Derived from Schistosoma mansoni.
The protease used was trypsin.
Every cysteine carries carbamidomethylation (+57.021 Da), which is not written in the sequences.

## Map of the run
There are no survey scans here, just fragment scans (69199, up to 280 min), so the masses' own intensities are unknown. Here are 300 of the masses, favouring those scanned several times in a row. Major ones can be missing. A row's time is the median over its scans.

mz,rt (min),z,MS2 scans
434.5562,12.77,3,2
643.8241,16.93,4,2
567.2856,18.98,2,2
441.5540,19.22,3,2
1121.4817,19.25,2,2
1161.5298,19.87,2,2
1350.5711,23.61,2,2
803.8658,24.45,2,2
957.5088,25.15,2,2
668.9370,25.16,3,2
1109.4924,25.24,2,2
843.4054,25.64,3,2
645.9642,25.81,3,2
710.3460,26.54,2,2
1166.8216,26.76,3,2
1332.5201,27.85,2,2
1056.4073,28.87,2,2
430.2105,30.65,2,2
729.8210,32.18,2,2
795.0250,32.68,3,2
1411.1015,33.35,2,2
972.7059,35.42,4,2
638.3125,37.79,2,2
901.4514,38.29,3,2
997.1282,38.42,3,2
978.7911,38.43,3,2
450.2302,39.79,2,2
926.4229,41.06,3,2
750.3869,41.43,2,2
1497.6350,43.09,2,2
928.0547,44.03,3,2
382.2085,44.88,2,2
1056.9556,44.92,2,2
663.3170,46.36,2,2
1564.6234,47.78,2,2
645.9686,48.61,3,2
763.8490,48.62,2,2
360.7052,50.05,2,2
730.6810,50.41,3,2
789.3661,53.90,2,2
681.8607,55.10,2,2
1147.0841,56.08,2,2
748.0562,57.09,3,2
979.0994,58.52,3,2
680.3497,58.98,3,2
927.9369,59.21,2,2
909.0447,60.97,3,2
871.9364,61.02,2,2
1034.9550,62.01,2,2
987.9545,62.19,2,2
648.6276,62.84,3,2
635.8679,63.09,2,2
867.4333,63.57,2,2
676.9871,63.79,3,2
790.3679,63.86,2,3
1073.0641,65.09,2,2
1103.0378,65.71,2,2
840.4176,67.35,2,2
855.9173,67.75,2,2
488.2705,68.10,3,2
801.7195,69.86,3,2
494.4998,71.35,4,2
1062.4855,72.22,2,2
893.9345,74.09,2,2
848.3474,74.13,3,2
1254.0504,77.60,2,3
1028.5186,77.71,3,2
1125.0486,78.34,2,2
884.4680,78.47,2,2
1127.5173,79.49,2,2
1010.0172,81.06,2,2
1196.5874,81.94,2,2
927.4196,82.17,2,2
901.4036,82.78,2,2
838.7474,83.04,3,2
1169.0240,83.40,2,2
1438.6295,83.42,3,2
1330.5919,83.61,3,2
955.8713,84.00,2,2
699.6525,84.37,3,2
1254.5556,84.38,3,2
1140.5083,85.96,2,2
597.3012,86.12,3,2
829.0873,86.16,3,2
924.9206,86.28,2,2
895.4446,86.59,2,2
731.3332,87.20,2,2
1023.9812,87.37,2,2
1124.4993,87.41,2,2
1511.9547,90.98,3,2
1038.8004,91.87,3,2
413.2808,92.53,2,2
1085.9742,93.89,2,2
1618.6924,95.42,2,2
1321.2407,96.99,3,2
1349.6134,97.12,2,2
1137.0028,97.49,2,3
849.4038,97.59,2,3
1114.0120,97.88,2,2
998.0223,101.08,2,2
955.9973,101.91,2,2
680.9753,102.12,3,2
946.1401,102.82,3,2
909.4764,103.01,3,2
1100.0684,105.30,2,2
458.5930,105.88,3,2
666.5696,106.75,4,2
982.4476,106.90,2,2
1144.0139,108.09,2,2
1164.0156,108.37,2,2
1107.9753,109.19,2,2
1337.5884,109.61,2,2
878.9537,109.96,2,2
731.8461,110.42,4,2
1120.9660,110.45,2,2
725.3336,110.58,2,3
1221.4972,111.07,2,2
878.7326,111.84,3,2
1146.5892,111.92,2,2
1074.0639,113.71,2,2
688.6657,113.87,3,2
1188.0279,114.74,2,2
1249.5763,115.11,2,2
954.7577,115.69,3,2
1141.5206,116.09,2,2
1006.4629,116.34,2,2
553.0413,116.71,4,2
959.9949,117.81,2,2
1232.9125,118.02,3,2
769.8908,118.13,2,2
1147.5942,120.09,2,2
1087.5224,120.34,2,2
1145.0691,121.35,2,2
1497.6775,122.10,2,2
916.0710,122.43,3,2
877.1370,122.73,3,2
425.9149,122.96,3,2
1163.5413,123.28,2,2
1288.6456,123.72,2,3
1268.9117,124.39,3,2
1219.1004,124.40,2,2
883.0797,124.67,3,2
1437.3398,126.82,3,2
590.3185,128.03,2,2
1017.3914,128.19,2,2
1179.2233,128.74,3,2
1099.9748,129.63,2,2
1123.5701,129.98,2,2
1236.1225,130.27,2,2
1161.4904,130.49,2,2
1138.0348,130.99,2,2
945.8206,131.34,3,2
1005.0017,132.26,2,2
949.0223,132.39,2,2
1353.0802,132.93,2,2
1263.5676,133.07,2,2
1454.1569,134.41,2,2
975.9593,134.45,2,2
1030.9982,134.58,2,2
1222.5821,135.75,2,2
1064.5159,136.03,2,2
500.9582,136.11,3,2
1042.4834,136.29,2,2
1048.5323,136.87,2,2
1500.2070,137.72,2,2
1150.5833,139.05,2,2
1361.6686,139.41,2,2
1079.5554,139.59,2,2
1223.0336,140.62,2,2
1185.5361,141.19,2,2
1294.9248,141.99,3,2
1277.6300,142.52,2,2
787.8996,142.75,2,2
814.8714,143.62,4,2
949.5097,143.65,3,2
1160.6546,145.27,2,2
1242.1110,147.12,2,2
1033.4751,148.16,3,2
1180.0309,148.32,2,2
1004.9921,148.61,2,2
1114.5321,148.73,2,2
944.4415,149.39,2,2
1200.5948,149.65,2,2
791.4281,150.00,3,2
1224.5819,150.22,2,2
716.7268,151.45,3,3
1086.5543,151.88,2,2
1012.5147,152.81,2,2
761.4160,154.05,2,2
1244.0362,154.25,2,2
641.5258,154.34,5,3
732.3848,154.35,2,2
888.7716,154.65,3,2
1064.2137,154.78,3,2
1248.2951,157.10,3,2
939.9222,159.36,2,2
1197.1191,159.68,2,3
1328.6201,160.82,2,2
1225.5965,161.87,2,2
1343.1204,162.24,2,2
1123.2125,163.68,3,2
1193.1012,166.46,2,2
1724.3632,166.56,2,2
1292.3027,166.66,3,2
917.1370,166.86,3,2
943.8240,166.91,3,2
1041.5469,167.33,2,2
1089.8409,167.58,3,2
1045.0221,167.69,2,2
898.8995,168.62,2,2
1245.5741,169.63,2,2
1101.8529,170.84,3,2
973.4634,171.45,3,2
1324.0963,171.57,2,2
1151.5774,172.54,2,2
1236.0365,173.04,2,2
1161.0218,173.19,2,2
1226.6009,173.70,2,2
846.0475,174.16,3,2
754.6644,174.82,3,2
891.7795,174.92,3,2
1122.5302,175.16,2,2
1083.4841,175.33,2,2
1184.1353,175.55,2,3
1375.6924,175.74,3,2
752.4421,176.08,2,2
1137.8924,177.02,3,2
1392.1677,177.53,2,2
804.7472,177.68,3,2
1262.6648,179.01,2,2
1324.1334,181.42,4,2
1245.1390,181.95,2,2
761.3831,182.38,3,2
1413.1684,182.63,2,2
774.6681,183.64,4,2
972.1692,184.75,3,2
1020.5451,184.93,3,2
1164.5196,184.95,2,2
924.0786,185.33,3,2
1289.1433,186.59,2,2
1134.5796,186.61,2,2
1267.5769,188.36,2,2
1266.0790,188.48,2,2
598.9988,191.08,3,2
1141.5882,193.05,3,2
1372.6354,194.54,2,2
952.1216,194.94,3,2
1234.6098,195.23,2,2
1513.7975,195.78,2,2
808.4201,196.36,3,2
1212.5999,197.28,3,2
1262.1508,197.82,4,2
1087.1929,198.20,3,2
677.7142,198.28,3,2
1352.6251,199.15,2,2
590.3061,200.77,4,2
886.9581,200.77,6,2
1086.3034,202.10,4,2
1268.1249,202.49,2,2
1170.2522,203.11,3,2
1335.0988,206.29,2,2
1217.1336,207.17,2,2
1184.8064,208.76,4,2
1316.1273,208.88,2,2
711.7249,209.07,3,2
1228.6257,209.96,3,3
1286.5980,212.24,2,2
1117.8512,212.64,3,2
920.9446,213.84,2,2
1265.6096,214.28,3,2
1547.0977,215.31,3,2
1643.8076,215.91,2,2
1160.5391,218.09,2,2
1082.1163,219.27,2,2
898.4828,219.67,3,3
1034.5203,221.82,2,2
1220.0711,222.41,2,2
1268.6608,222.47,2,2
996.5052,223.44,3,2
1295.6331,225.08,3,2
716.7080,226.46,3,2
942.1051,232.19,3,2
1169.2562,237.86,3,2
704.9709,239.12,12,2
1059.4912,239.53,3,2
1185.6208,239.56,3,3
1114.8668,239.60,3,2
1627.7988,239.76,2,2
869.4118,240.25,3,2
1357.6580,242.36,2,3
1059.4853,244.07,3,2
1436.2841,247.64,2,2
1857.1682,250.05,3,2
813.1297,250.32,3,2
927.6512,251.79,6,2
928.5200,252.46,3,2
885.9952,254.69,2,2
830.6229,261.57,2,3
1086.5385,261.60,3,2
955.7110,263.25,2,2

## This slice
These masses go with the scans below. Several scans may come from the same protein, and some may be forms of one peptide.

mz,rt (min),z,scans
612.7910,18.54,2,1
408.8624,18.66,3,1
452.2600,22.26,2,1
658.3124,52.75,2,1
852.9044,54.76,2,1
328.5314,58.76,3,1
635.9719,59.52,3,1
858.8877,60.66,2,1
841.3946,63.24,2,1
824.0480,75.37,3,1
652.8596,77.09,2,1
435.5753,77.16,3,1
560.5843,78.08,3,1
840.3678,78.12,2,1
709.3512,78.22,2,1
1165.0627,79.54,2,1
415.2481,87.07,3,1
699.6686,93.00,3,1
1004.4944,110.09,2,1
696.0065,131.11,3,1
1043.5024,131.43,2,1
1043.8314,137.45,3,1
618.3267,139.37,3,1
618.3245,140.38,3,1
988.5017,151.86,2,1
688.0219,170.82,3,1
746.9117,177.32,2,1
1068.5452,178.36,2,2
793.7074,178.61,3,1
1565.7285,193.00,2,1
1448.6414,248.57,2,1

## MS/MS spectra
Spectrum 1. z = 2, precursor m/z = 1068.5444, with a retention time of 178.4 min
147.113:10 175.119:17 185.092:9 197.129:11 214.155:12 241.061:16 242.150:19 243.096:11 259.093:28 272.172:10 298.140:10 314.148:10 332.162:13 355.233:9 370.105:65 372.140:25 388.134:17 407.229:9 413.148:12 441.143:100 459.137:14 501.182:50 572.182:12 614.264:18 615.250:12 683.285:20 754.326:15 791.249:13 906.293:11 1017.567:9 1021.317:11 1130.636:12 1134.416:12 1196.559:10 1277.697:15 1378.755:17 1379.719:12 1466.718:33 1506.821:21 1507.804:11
Interpretation: LSQELVSDLNSYIALEEGR
Est. probability: 60%
Not ruled out: something else (40%)
Protein: procollagen-proline 4-dioxygenase (G4VTC9), if the peptide is right
What each peak is:
y1	175.119
y13	1466.718

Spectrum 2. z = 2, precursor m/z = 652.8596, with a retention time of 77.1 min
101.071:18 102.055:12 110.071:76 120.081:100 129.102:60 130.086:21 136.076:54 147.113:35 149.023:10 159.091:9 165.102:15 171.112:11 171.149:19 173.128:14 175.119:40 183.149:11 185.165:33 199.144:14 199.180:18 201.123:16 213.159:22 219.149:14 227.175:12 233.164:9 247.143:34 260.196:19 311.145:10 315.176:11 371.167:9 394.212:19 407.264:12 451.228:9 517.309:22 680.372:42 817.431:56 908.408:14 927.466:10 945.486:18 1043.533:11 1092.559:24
Interpretation: LVFQHYATLGR
Est. probability: 99%
Not ruled out: none
Protein: Annexin (G4VI63)
What each peak is:
y1	175.119
y5	517.309
y6	680.372
y7	817.431
y8	945.486
y9	1092.559
b2	213.159
a2	185.165
internal-LG	171.112
internal-VF-CO	219.149
internal-VF	247.143
immonium Q	101.071
immonium H	110.071
immonium F	120.081
immonium Y	136.076

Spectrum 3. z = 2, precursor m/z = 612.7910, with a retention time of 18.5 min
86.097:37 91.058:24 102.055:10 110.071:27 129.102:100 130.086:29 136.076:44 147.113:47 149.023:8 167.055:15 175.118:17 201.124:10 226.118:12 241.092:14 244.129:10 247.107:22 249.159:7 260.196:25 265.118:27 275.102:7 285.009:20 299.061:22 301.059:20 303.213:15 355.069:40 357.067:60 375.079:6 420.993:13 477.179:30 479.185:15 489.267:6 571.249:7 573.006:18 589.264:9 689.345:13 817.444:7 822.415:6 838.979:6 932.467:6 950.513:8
Interpretation: EYDKAENDLK
Est. probability: 99%
Not ruled out: none
Protein: Putative 26s protease regulatory subunit S10b (G4VTJ6)
What each peak is:
y1	147.113
y2	260.196
y4	489.267
y6	689.345
y7	817.444
y8	932.467
y1-H2O	129.102
y1-NH3	130.086
b2-H2O	275.102
b5-H2O	589.264
a1	102.055
a2	265.118
immonium L/I	86.097
immonium Y	136.076

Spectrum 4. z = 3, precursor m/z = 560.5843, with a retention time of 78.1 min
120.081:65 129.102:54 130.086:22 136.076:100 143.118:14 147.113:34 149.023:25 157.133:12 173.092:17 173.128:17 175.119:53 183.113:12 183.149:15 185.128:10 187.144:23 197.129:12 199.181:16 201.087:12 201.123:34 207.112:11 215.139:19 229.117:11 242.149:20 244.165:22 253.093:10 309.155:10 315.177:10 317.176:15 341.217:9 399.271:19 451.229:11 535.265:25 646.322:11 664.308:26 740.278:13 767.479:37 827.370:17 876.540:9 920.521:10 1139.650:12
Interpretation: HDQETELYESLCR
Est. probability: 99%
Not ruled out: none
Protein: procollagen-proline 4-dioxygenase (G4VTC9)
What each peak is:
y1	175.119
y4	535.265
y5	664.308
y6	827.370
b2	253.093
b6	740.278
immonium Y	136.076

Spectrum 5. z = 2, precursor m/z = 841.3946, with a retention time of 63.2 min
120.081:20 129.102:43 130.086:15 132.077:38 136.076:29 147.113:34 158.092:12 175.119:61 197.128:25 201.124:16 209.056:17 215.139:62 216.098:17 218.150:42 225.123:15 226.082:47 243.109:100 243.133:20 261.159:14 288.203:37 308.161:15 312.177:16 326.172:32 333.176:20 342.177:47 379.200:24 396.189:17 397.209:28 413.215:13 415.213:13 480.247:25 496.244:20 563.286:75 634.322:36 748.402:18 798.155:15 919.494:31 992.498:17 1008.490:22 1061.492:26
Interpretation: no confident match

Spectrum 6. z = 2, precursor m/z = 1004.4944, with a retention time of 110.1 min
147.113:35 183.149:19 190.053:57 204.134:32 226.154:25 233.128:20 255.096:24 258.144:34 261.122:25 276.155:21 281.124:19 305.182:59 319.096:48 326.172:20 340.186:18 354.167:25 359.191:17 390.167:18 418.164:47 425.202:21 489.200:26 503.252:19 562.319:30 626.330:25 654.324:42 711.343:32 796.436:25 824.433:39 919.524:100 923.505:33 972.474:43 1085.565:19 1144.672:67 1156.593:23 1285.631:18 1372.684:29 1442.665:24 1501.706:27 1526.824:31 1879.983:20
Interpretation: [Acetyl]-M[Oxidation]EVAM[Oxidation]NNPKPFLSGITGK
Est. probability: 99%
Not ruled out: none
Protein: Sm protein F (G4VBP6)
What each peak is:
y1	147.113
y2	204.134
y3	305.182
y6	562.319
y9	919.524
y11	1144.672
b1	190.053
b2	319.096
b3	418.164
b4	489.200
y15-CH4SO	1526.824
b2-CH4SO	255.096
b3-CH4SO	354.167
b4-CH4SO	425.202
a3	390.167
internal-PK	226.154
internal-LSG	258.144
internal-SGIT	359.191

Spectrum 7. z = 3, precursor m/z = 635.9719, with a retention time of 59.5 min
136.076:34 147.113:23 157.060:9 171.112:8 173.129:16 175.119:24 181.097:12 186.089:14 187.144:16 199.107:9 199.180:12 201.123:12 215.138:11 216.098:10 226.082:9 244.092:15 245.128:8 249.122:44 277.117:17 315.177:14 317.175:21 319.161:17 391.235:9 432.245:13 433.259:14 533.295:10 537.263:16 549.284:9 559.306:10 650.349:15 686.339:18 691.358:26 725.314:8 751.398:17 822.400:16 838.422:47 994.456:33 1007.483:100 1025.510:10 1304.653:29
Interpretation: NENPFPTVPSHHLTCR
Est. probability: 90%
Not ruled out: none
Protein: procollagen-proline 4-dioxygenase (G4VTC9)
What each peak is:
y1	175.119
y4	549.284
y5	686.339
y8	1007.483
y11	1304.653
b2	244.092
b2-H2O	226.082
a2	216.098

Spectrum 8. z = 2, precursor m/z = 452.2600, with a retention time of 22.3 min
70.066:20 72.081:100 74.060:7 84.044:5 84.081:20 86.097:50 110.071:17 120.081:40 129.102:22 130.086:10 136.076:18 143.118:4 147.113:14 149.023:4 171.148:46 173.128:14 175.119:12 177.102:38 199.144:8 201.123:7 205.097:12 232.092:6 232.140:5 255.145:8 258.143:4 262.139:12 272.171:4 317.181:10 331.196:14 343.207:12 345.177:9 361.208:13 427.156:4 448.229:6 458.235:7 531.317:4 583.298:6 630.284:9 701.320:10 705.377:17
Interpretation: VVSSGIVDK
Est. probability: 99%
Not ruled out: none
Protein: Putative 26s protease regulatory subunit S10b (G4VTJ6)
What each peak is:
y1	147.113
y2	262.139
y3	361.208
y5	531.317
y7	705.377
b2	199.144
y1-H2O	129.102
y1-NH3	130.086
a2	171.148
internal-SSG	232.092
internal-SGI	258.143
internal-SSGI	345.177
immonium V	72.081
immonium K-NH3	84.081
immonium L/I	86.097

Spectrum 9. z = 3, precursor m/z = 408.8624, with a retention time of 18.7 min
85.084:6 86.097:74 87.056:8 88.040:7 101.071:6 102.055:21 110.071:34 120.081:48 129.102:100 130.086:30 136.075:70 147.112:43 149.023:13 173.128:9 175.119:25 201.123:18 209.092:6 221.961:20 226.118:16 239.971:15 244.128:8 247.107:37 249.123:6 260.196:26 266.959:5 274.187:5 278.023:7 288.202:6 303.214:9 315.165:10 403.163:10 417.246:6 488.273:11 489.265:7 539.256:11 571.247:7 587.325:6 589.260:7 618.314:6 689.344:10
The same neutral mass as scan 3, in a different charge state and at about the same time. Recurring here: that scan's y1, y2, y4 and y6.
Interpretation: EYDKAENDLK
Est. probability: 99%
Not ruled out: none
Protein: Putative 26s protease regulatory subunit S10b (G4VTJ6)
What each peak is:
y1	147.112
y2	260.196
y4	489.265
y5	618.314
y6	689.344
y1-H2O	129.102
y1-NH3	130.086
b5-H2O	589.260
a1	102.055
internal-DKA	315.165
immonium L/I	86.097
immonium N	87.056
immonium D	88.040
immonium Y	136.075

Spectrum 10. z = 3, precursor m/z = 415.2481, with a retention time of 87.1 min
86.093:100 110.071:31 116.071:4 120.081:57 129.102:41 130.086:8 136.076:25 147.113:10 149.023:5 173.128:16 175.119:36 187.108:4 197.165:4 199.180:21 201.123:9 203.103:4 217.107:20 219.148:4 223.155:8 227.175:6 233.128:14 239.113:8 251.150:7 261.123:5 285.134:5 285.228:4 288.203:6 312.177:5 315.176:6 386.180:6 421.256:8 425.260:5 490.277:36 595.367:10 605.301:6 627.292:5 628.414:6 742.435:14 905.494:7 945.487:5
Interpretation: KIPYFGLLHR
Est. probability: 99%
Not ruled out: none
Protein: Thioredoxin domain-containing protein (A0A3Q0KFZ1)
What each peak is:
y1	175.119
y2	312.177
y3	425.260
y5	595.367
y6	742.435
y7	905.494
internal-GLLH	421.256
immonium H	110.071
immonium F	120.081
immonium Y	136.076

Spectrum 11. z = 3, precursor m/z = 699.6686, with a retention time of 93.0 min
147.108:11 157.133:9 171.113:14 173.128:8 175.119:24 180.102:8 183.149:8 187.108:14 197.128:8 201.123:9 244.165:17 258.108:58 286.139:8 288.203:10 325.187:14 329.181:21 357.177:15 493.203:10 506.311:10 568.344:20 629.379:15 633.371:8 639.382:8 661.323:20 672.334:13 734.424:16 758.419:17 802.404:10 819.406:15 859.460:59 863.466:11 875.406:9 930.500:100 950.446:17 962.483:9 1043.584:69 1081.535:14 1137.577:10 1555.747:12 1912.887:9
Interpretation: AINNEAYYVEQIDRGEGR
Est. probability: 90%
Not ruled out: none
Protein: procollagen-proline 4-dioxygenase (G4VTC9)
What each peak is:
y1	175.119
y7	802.404
y11++	661.323
y13	1555.747
y16	1912.887
a2	157.133
Probably co-isolated: AADVLATENINIR (2+), giving b3 258.108, y2 288.203, b4 357.177, y6 758.419, y7 859.460, y8 930.500, y9 1043.584

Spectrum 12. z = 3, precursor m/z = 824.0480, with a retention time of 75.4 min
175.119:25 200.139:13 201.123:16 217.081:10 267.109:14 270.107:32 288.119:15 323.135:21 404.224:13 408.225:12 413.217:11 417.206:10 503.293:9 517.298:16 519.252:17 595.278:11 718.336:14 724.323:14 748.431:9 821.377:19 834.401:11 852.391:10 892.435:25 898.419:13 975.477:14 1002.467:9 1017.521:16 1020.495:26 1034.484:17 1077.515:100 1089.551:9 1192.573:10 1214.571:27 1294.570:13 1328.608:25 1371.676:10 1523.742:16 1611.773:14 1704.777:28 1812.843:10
Interpretation: no reliable match

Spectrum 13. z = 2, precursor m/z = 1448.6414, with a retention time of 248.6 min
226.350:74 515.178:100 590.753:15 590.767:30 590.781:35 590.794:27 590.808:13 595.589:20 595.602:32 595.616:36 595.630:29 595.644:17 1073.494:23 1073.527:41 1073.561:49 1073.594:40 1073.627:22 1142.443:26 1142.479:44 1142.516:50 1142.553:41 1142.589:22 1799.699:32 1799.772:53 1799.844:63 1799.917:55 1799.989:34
Interpretation: no confident match

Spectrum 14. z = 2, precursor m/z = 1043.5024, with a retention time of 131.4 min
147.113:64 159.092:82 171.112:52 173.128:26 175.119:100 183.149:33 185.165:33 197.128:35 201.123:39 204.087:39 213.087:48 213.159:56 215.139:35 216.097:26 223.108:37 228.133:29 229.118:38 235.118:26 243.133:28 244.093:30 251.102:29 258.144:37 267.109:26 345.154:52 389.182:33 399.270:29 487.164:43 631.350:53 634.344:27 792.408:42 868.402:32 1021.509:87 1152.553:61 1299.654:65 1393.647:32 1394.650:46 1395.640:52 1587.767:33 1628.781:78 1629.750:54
Interpretation: SAWLPHSMSEITDQISQR
Est. probability: 90%
Not ruled out: none
Protein: procollagen-proline 4-dioxygenase (G4VTC9)
What each peak is:
y1	175.119
y5	631.350
y12	1394.650
y14	1628.781
b3	345.154
immonium W	159.092

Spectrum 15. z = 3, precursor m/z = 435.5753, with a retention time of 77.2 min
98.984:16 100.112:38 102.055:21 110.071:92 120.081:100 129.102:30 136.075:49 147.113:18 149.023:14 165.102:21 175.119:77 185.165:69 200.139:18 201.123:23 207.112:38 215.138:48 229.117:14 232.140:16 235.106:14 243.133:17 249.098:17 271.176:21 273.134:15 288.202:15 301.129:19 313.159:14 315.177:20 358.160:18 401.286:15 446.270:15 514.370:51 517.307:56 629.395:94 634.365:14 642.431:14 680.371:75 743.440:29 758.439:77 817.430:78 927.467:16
Same neutral mass as scan 2, at another charge and at about the same time. Shared peaks include scan 2's y1, y5, y6 and y7.
Interpretation: LVFQHYATLGR
Est. probability: 99%
Not ruled out: none
Protein: Annexin (G4VI63)
What each peak is:
y1	175.119
y2	232.140
y4	446.270
y5	517.307
y6	680.371
y7	817.430
a2	185.165
internal-YA-CO	207.112
internal-TL	215.138
internal-YA	235.106
internal-HY-CO	273.134
internal-HY	301.129
immonium H	110.071
immonium F	120.081
immonium Y	136.075

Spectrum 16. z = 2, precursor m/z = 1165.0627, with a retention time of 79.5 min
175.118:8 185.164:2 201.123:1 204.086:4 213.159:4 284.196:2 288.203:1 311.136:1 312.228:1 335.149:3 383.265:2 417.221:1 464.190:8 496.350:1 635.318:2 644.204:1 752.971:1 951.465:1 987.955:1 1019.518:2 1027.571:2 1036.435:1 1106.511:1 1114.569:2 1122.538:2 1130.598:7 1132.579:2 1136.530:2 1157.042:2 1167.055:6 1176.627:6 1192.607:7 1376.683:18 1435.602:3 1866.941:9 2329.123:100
Interpretation: VLVALVQGDRDENQNVDECR
Est. probability: 90%
Not ruled out: none
Protein: Annexin (G4VI63)
What each peak is:
y1	175.118
y2	335.149
y3	464.190
b2	213.159
b3	312.228
b4	383.265
b5	496.350
a2	185.164
precursor	2329.123

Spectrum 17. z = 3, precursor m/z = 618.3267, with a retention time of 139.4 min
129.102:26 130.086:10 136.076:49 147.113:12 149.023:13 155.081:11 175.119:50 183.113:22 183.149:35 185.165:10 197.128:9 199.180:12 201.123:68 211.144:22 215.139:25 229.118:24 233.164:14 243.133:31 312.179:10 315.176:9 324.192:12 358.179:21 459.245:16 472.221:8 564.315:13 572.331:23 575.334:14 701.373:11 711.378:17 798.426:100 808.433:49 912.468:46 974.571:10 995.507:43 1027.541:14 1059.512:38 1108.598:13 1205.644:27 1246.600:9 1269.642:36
Interpretation: EVIELPLM[Oxidation]NPELFHR
Est. probability: 99%
Not ruled out: none
Protein: Putative 26s protease regulatory subunit S10b (G4VTJ6)
What each peak is:
y1	175.119
y2	312.179
y3	459.245
y4	572.331
y5	701.373
y6	798.426
y7	912.468
y8	1059.512
y10	1269.642
b2	229.118
y8-CH4SO	995.507
y10-CH4SO	1205.644
b3-H2O	324.192
a2	201.123
internal-LP-CO	183.149
internal-LP	211.144
internal-IE-CO	215.139
internal-IE	243.133
internal-PLM[Oxidation]	358.179
internal-PLM[Oxidation]N	472.221

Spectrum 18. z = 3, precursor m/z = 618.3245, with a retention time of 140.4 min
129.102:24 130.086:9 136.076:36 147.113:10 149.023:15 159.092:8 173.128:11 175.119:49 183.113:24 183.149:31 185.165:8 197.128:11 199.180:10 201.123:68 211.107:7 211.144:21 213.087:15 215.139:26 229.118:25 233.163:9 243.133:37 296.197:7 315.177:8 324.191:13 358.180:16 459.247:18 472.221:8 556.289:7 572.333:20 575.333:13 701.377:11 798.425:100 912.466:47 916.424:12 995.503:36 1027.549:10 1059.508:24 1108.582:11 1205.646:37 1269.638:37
Same precursor as scan 17. The peaks in common include scan 17's y1, y3, y4, y5, y6, y7, y8 and y10.
Interpretation: EVIELPLM[Oxidation]NPELFHR
Est. probability: 99%
Not ruled out: none
Protein: Putative 26s protease regulatory subunit S10b (G4VTJ6)
What each peak is:
y1	175.119
y3	459.247
y4	572.333
y5	701.377
y6	798.425
y7	912.466
y8	1059.508
y10	1269.638
b2	229.118
y8-CH4SO	995.503
y9-CH4SO	1108.582
y10-CH4SO	1205.646
b2-H2O	211.107
b3-H2O	324.191
a2	201.123
internal-LP-CO	183.149
internal-LP	211.144
internal-IE-CO	215.139
internal-IE	243.133
internal-PLM[Oxidation]	358.180
internal-PLM[Oxidation]N	472.221

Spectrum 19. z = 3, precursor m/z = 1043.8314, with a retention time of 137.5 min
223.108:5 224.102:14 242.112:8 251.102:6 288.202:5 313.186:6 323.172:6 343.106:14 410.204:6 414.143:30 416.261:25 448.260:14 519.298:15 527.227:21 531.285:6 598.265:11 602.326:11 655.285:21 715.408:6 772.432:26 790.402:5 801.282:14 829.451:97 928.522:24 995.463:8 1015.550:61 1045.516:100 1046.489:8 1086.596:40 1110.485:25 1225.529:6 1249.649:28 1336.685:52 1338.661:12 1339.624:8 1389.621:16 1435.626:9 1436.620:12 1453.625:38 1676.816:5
Interpretation: EVDPLVHNM[Oxidation]SAEDPGSVSYASVGGLADQIR
Est. probability: 90%
Not ruled out: none
Protein: Putative 26s protease regulatory subunit S10b (G4VTJ6)
What each peak is:
y2	288.202
y3	416.261
y4	531.285
y5	602.326
y6	715.408
y7	772.432
y8	829.451
y9	928.522
y10	1015.550
y11	1086.596
y12	1249.649
y13	1336.685
b7	790.402
b13	1453.625
b13-CH4SO	1389.621
b13-H2O	1435.626
internal-SY-CO	223.108
internal-PGS-H2O	224.102
internal-PGS	242.112
internal-SY	251.102
b13-H2O 13C	1436.620

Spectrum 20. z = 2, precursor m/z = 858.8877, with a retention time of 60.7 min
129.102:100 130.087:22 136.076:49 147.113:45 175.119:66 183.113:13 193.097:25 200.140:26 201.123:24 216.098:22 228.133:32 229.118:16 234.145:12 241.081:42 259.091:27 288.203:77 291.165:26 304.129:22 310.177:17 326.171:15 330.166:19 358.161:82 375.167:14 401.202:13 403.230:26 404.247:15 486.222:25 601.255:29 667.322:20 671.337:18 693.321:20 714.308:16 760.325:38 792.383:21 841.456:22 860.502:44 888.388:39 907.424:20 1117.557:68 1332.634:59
Interpretation: GYTAAIDHPSCAYYK
Est. probability: 60%
Not ruled out: something else (40%)
Protein: Sulfotransfer_1 domain-containing protein (A0A5K4FC95), if the peptide is right
What each peak is:
y1	147.113
y2	310.177
y7	888.388
y1-H2O	129.102
y1-NH3	130.087
b3-H2O	304.129
b4-H2O	375.167
a2	193.097
immonium Y	136.076

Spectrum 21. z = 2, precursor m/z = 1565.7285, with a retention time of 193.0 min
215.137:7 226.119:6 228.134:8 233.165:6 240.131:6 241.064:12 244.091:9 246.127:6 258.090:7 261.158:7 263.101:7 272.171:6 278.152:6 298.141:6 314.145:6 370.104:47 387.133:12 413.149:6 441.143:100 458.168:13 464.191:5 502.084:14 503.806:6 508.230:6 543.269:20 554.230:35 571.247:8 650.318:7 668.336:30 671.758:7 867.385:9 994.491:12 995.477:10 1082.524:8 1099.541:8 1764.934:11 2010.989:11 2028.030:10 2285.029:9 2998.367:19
Interpretation: not identified

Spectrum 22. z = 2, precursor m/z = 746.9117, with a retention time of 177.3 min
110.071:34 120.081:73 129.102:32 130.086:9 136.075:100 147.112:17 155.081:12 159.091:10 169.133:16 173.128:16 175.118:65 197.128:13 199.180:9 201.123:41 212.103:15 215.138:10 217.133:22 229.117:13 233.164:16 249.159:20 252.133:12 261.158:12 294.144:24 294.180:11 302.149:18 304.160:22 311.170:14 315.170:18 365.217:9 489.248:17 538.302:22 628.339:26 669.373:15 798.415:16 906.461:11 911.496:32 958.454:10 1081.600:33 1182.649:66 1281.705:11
Interpretation: NPVTGILEIAFYR
Est. probability: 99%
Not ruled out: none
Protein: procollagen-proline 4-dioxygenase (G4VTC9)
What each peak is:
y1	175.118
y5	669.373
y6	798.415
y7	911.496
y9	1081.600
y10	1182.649
b2	212.103
b3	311.170
b3-NH3	294.144
internal-PV-CO	169.133
internal-VT-CO	173.128
internal-PV	197.128
internal-VT	201.123
immonium F	120.081
immonium Y	136.075

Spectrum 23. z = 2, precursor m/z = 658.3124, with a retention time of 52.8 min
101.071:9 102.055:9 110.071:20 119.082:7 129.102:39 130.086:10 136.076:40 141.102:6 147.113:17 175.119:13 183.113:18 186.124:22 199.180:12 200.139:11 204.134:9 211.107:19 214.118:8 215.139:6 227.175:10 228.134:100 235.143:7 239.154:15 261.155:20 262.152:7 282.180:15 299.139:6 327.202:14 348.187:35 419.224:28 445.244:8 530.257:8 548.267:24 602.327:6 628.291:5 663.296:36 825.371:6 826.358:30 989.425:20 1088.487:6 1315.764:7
Interpretation: unknown

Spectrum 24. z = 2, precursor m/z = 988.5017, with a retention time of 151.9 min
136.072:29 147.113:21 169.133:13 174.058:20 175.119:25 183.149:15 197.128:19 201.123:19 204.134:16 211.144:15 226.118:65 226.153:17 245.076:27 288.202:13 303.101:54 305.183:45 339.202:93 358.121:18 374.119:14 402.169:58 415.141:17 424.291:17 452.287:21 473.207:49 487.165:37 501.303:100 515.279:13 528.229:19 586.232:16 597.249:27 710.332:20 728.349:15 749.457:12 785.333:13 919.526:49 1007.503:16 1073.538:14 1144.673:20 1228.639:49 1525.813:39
Relative to scan 6, this peptide measures about 31.99 Da lighter. Shared peaks include that scan's y1, y2, y3, y9 and y11.
Interpretation: [Acetyl]-MEVAMNNPKPFLSGITGK
Est. probability: 99%
Not ruled out: none
Protein: Sm protein F (G4VBP6)
What each peak is:
y1	147.113
y2	204.134
y3	305.183
y9	919.526
y11	1144.673
b1	174.058
b2	303.101
b3	402.169
b4	473.207
b5-H2O	586.232
Probably co-isolated: IPQLPTVPDSDLSIPVASK (2+), giving b2 211.144, b3 339.202, b4 452.287, y5 501.303, b7 749.457, y12 1228.639, y15 1525.813

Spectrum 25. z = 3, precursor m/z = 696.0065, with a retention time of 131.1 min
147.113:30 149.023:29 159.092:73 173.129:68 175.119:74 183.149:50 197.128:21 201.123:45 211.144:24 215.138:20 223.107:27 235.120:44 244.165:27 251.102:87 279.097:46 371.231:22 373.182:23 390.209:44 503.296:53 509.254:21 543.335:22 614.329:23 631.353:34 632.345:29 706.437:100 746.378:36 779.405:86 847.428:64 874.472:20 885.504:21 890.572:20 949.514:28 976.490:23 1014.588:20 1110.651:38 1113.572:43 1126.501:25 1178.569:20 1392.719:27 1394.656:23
Same neutral mass as scan 14, at another charge and at about the same time. The peaks in common include that scan's y1, y5 and y12.
Interpretation: SAWLPHSMSEITDQISQR
Est. probability: 90%
Not ruled out: none
Protein: procollagen-proline 4-dioxygenase (G4VTC9)
What each peak is:
y1	175.119
y3	390.209
y4	503.296
y5	631.353
y6	746.378
y7	847.428
y12	1394.656
b10	1126.501
y3-NH3	373.182
y5-NH3	614.329
immonium W	159.092

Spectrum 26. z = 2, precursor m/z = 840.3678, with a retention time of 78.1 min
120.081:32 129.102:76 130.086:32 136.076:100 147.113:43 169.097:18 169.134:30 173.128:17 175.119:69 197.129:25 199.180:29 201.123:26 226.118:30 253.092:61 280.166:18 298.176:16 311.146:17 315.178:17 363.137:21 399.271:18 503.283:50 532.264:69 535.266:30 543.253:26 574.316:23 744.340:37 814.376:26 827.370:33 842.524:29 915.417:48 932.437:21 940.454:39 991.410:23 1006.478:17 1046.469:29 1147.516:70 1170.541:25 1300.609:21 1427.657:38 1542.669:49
Same neutral mass as scan 4, at another charge and at about the same time. Recurring here: scan 4's b2, y1, y4 and y6.
Interpretation: HDQETELYESLCR
Est. probability: 99%
Not ruled out: none
Protein: procollagen-proline 4-dioxygenase (G4VTC9)
What each peak is:
y1	175.119
y4	535.266
y6	827.370
y7	940.454
y9	1170.541
y11	1427.657
y12	1542.669
b2	253.092
b3-H2O	363.137
immonium Y	136.076

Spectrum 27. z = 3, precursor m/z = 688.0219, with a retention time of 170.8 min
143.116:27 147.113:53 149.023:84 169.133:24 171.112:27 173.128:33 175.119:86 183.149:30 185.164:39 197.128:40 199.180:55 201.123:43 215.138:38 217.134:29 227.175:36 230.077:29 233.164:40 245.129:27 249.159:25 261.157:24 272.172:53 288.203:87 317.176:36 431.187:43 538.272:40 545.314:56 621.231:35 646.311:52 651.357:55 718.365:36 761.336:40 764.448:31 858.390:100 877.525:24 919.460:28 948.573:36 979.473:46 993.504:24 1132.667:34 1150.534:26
Interpretation: KGAAGFWFNLLPNGEGDLR
Est. probability: 85%
Not ruled out: something else (15%)
Protein: procollagen-proline 4-dioxygenase (G4VTC9)
What each peak is:
y1	175.119
y2	288.203
y6	646.311
b7	718.365
b9	979.473
b10-NH3++	538.272

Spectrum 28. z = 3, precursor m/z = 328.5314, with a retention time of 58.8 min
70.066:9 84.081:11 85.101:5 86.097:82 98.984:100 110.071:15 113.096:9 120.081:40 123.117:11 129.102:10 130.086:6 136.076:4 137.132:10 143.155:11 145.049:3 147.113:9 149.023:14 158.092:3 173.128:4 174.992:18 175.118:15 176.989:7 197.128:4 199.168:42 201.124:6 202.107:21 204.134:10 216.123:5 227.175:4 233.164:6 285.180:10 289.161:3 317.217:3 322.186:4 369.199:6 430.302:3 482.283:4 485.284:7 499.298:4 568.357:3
Interpretation: FIQILGHR
Est. probability: 90%
Not ruled out: none
Protein: Annexin (G4VI63)
What each peak is:
y1	175.118
y3	369.199
y4	482.283
y1-NH3	158.092
b4-NH3	485.284
a2	233.164
immonium L/I	86.097
immonium H	110.071
immonium F	120.081

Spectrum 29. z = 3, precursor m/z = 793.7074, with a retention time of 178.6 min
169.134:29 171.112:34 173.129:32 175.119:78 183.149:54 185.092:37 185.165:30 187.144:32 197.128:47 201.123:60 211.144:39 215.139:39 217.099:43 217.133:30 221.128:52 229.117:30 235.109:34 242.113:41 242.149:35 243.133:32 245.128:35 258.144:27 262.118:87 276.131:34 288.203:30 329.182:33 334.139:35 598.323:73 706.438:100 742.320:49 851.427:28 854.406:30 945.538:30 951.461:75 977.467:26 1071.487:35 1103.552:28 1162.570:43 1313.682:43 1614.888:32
Interpretation: M[Oxidation]DYEQIFQFALTDYSNHIK
Est. probability: 50%
Not ruled out: something else (50%)
Protein: Thioredoxin domain-containing protein (A0A3Q0KFZ1), if the peptide is right
What each peak is:
y5	598.323
y8	977.467

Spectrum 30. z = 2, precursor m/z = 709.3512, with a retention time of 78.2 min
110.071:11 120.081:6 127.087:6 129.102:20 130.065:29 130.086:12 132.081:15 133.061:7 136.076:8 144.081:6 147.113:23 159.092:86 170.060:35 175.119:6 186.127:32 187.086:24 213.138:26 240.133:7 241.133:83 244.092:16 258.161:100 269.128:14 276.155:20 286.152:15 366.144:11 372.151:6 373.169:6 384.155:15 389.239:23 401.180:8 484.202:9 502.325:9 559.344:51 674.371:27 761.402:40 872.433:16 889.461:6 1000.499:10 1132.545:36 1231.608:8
Interpretation: WVMNLWFHER
Est. probability: 30%
Not ruled out: something else (70%)
Protein: procollagen-proline 4-dioxygenase (G4VTC9), if the peptide is right
What each peak is:
y1	175.119
y8	1132.545
y9	1231.608
b2	286.152
a2	258.161
immonium H	110.071
immonium F	120.081
immonium W	159.092

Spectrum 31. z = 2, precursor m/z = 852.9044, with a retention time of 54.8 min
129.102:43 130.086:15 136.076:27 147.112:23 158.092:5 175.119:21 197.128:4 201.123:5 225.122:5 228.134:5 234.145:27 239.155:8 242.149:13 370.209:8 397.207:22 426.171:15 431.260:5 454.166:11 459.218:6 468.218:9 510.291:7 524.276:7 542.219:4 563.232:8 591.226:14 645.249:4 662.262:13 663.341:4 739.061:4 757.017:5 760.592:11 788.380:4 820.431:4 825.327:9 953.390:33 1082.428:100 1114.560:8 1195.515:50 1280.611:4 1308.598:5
Interpretation: DSNHHAYQELLYSK
Est. probability: 99%
Not ruled out: none
Protein: 6-phosphogluconolactonase (G4LV80)
What each peak is:
y1	147.112
y2	234.145
y3	397.207
y4	510.291
b4	454.166
b5	591.226
b6	662.262
b7	825.327
b8	953.390
b9	1082.428
b10	1195.515
b11	1308.598
y1-H2O	129.102
y1-NH3	130.086
a4	426.171
a5	563.232
immonium Y	136.076

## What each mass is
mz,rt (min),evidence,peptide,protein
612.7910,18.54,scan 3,EYDKAENDLK,Putative 26s protease regulatory subunit S10b (G4VTJ6)
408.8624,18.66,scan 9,EYDKAENDLK,Putative 26s protease regulatory subunit S10b (G4VTJ6)
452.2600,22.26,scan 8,VVSSGIVDK,Putative 26s protease regulatory subunit S10b (G4VTJ6)
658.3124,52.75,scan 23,unknown,-
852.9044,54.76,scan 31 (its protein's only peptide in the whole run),DSNHHAYQELLYSK,6-phosphogluconolactonase (G4LV80) (rests on one peptide)
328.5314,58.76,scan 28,FIQILGHR,Annexin (G4VI63)
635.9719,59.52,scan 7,NENPFPTVPSHHLTCR,procollagen-proline 4-dioxygenase (G4VTC9)
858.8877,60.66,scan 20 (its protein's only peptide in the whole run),GYTAAIDHPSCAYYK (uncertain),"Sulfotransfer_1 domain-containing protein (A0A5K4FC95), if the peptide is right (rests on one peptide)"
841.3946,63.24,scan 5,unknown,-
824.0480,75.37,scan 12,unknown,-
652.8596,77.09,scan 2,LVFQHYATLGR,Annexin (G4VI63)
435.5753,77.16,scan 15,LVFQHYATLGR,Annexin (G4VI63)
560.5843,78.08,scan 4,HDQETELYESLCR,procollagen-proline 4-dioxygenase (G4VTC9)
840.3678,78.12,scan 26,HDQETELYESLCR,procollagen-proline 4-dioxygenase (G4VTC9)
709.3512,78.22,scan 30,WVMNLWFHER (only a guess),"procollagen-proline 4-dioxygenase (G4VTC9), if the peptide is right"
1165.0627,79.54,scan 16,VLVALVQGDRDENQNVDECR,Annexin (G4VI63)
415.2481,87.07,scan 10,KIPYFGLLHR,Thioredoxin domain-containing protein (A0A3Q0KFZ1)
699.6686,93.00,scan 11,AINNEAYYVEQIDRGEGR,procollagen-proline 4-dioxygenase (G4VTC9)
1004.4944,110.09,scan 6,[Acetyl]-M[Oxidation]EVAM[Oxidation]NNPKPFLSGITGK,Sm protein F (G4VBP6)
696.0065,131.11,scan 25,SAWLPHSMSEITDQISQR,procollagen-proline 4-dioxygenase (G4VTC9)
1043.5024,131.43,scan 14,SAWLPHSMSEITDQISQR,procollagen-proline 4-dioxygenase (G4VTC9)
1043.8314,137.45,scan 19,EVDPLVHNM[Oxidation]SAEDPGSVSYASVGGLADQIR,Putative 26s protease regulatory subunit S10b (G4VTJ6)
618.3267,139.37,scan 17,EVIELPLM[Oxidation]NPELFHR,Putative 26s protease regulatory subunit S10b (G4VTJ6)
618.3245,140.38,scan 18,EVIELPLM[Oxidation]NPELFHR,Putative 26s protease regulatory subunit S10b (G4VTJ6)
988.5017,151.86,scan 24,[Acetyl]-MEVAMNNPKPFLSGITGK,Sm protein F (G4VBP6)
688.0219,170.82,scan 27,KGAAGFWFNLLPNGEGDLR,procollagen-proline 4-dioxygenase (G4VTC9)
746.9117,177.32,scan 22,NPVTGILEIAFYR,procollagen-proline 4-dioxygenase (G4VTC9)
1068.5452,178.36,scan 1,LSQELVSDLNSYIALEEGR (uncertain),"procollagen-proline 4-dioxygenase (G4VTC9), if the peptide is right"
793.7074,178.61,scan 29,M[Oxidation]DYEQIFQFALTDYSNHIK (only a guess),"Thioredoxin domain-containing protein (A0A3Q0KFZ1), if the peptide is right"
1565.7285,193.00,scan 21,unknown,-
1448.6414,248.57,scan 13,unknown,-

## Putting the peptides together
- Scans 2, 15, 16 and 28: 3 peptides of Annexin (G4VI63). These scans cover residues 321-340, 363-370 and 377-387 of its 487 residues.
- Scans 3, 8, 9, 17, 18 and 19: 4 peptides of Putative 26s protease regulatory subunit S10b (G4VTJ6). These scans cover residues 45-54, 120-149, 153-167 and 204-212 of its 395 residues.
- Scans 4, 7, 11, 14, 22, 25, 26 and 27: 6 peptides of procollagen-proline 4-dioxygenase (G4VTC9). These scans cover residues 299-316, 329-357, 411-423, 427-444 and 522-540 of its 584 residues. Scans 1 and 30 may belong here too.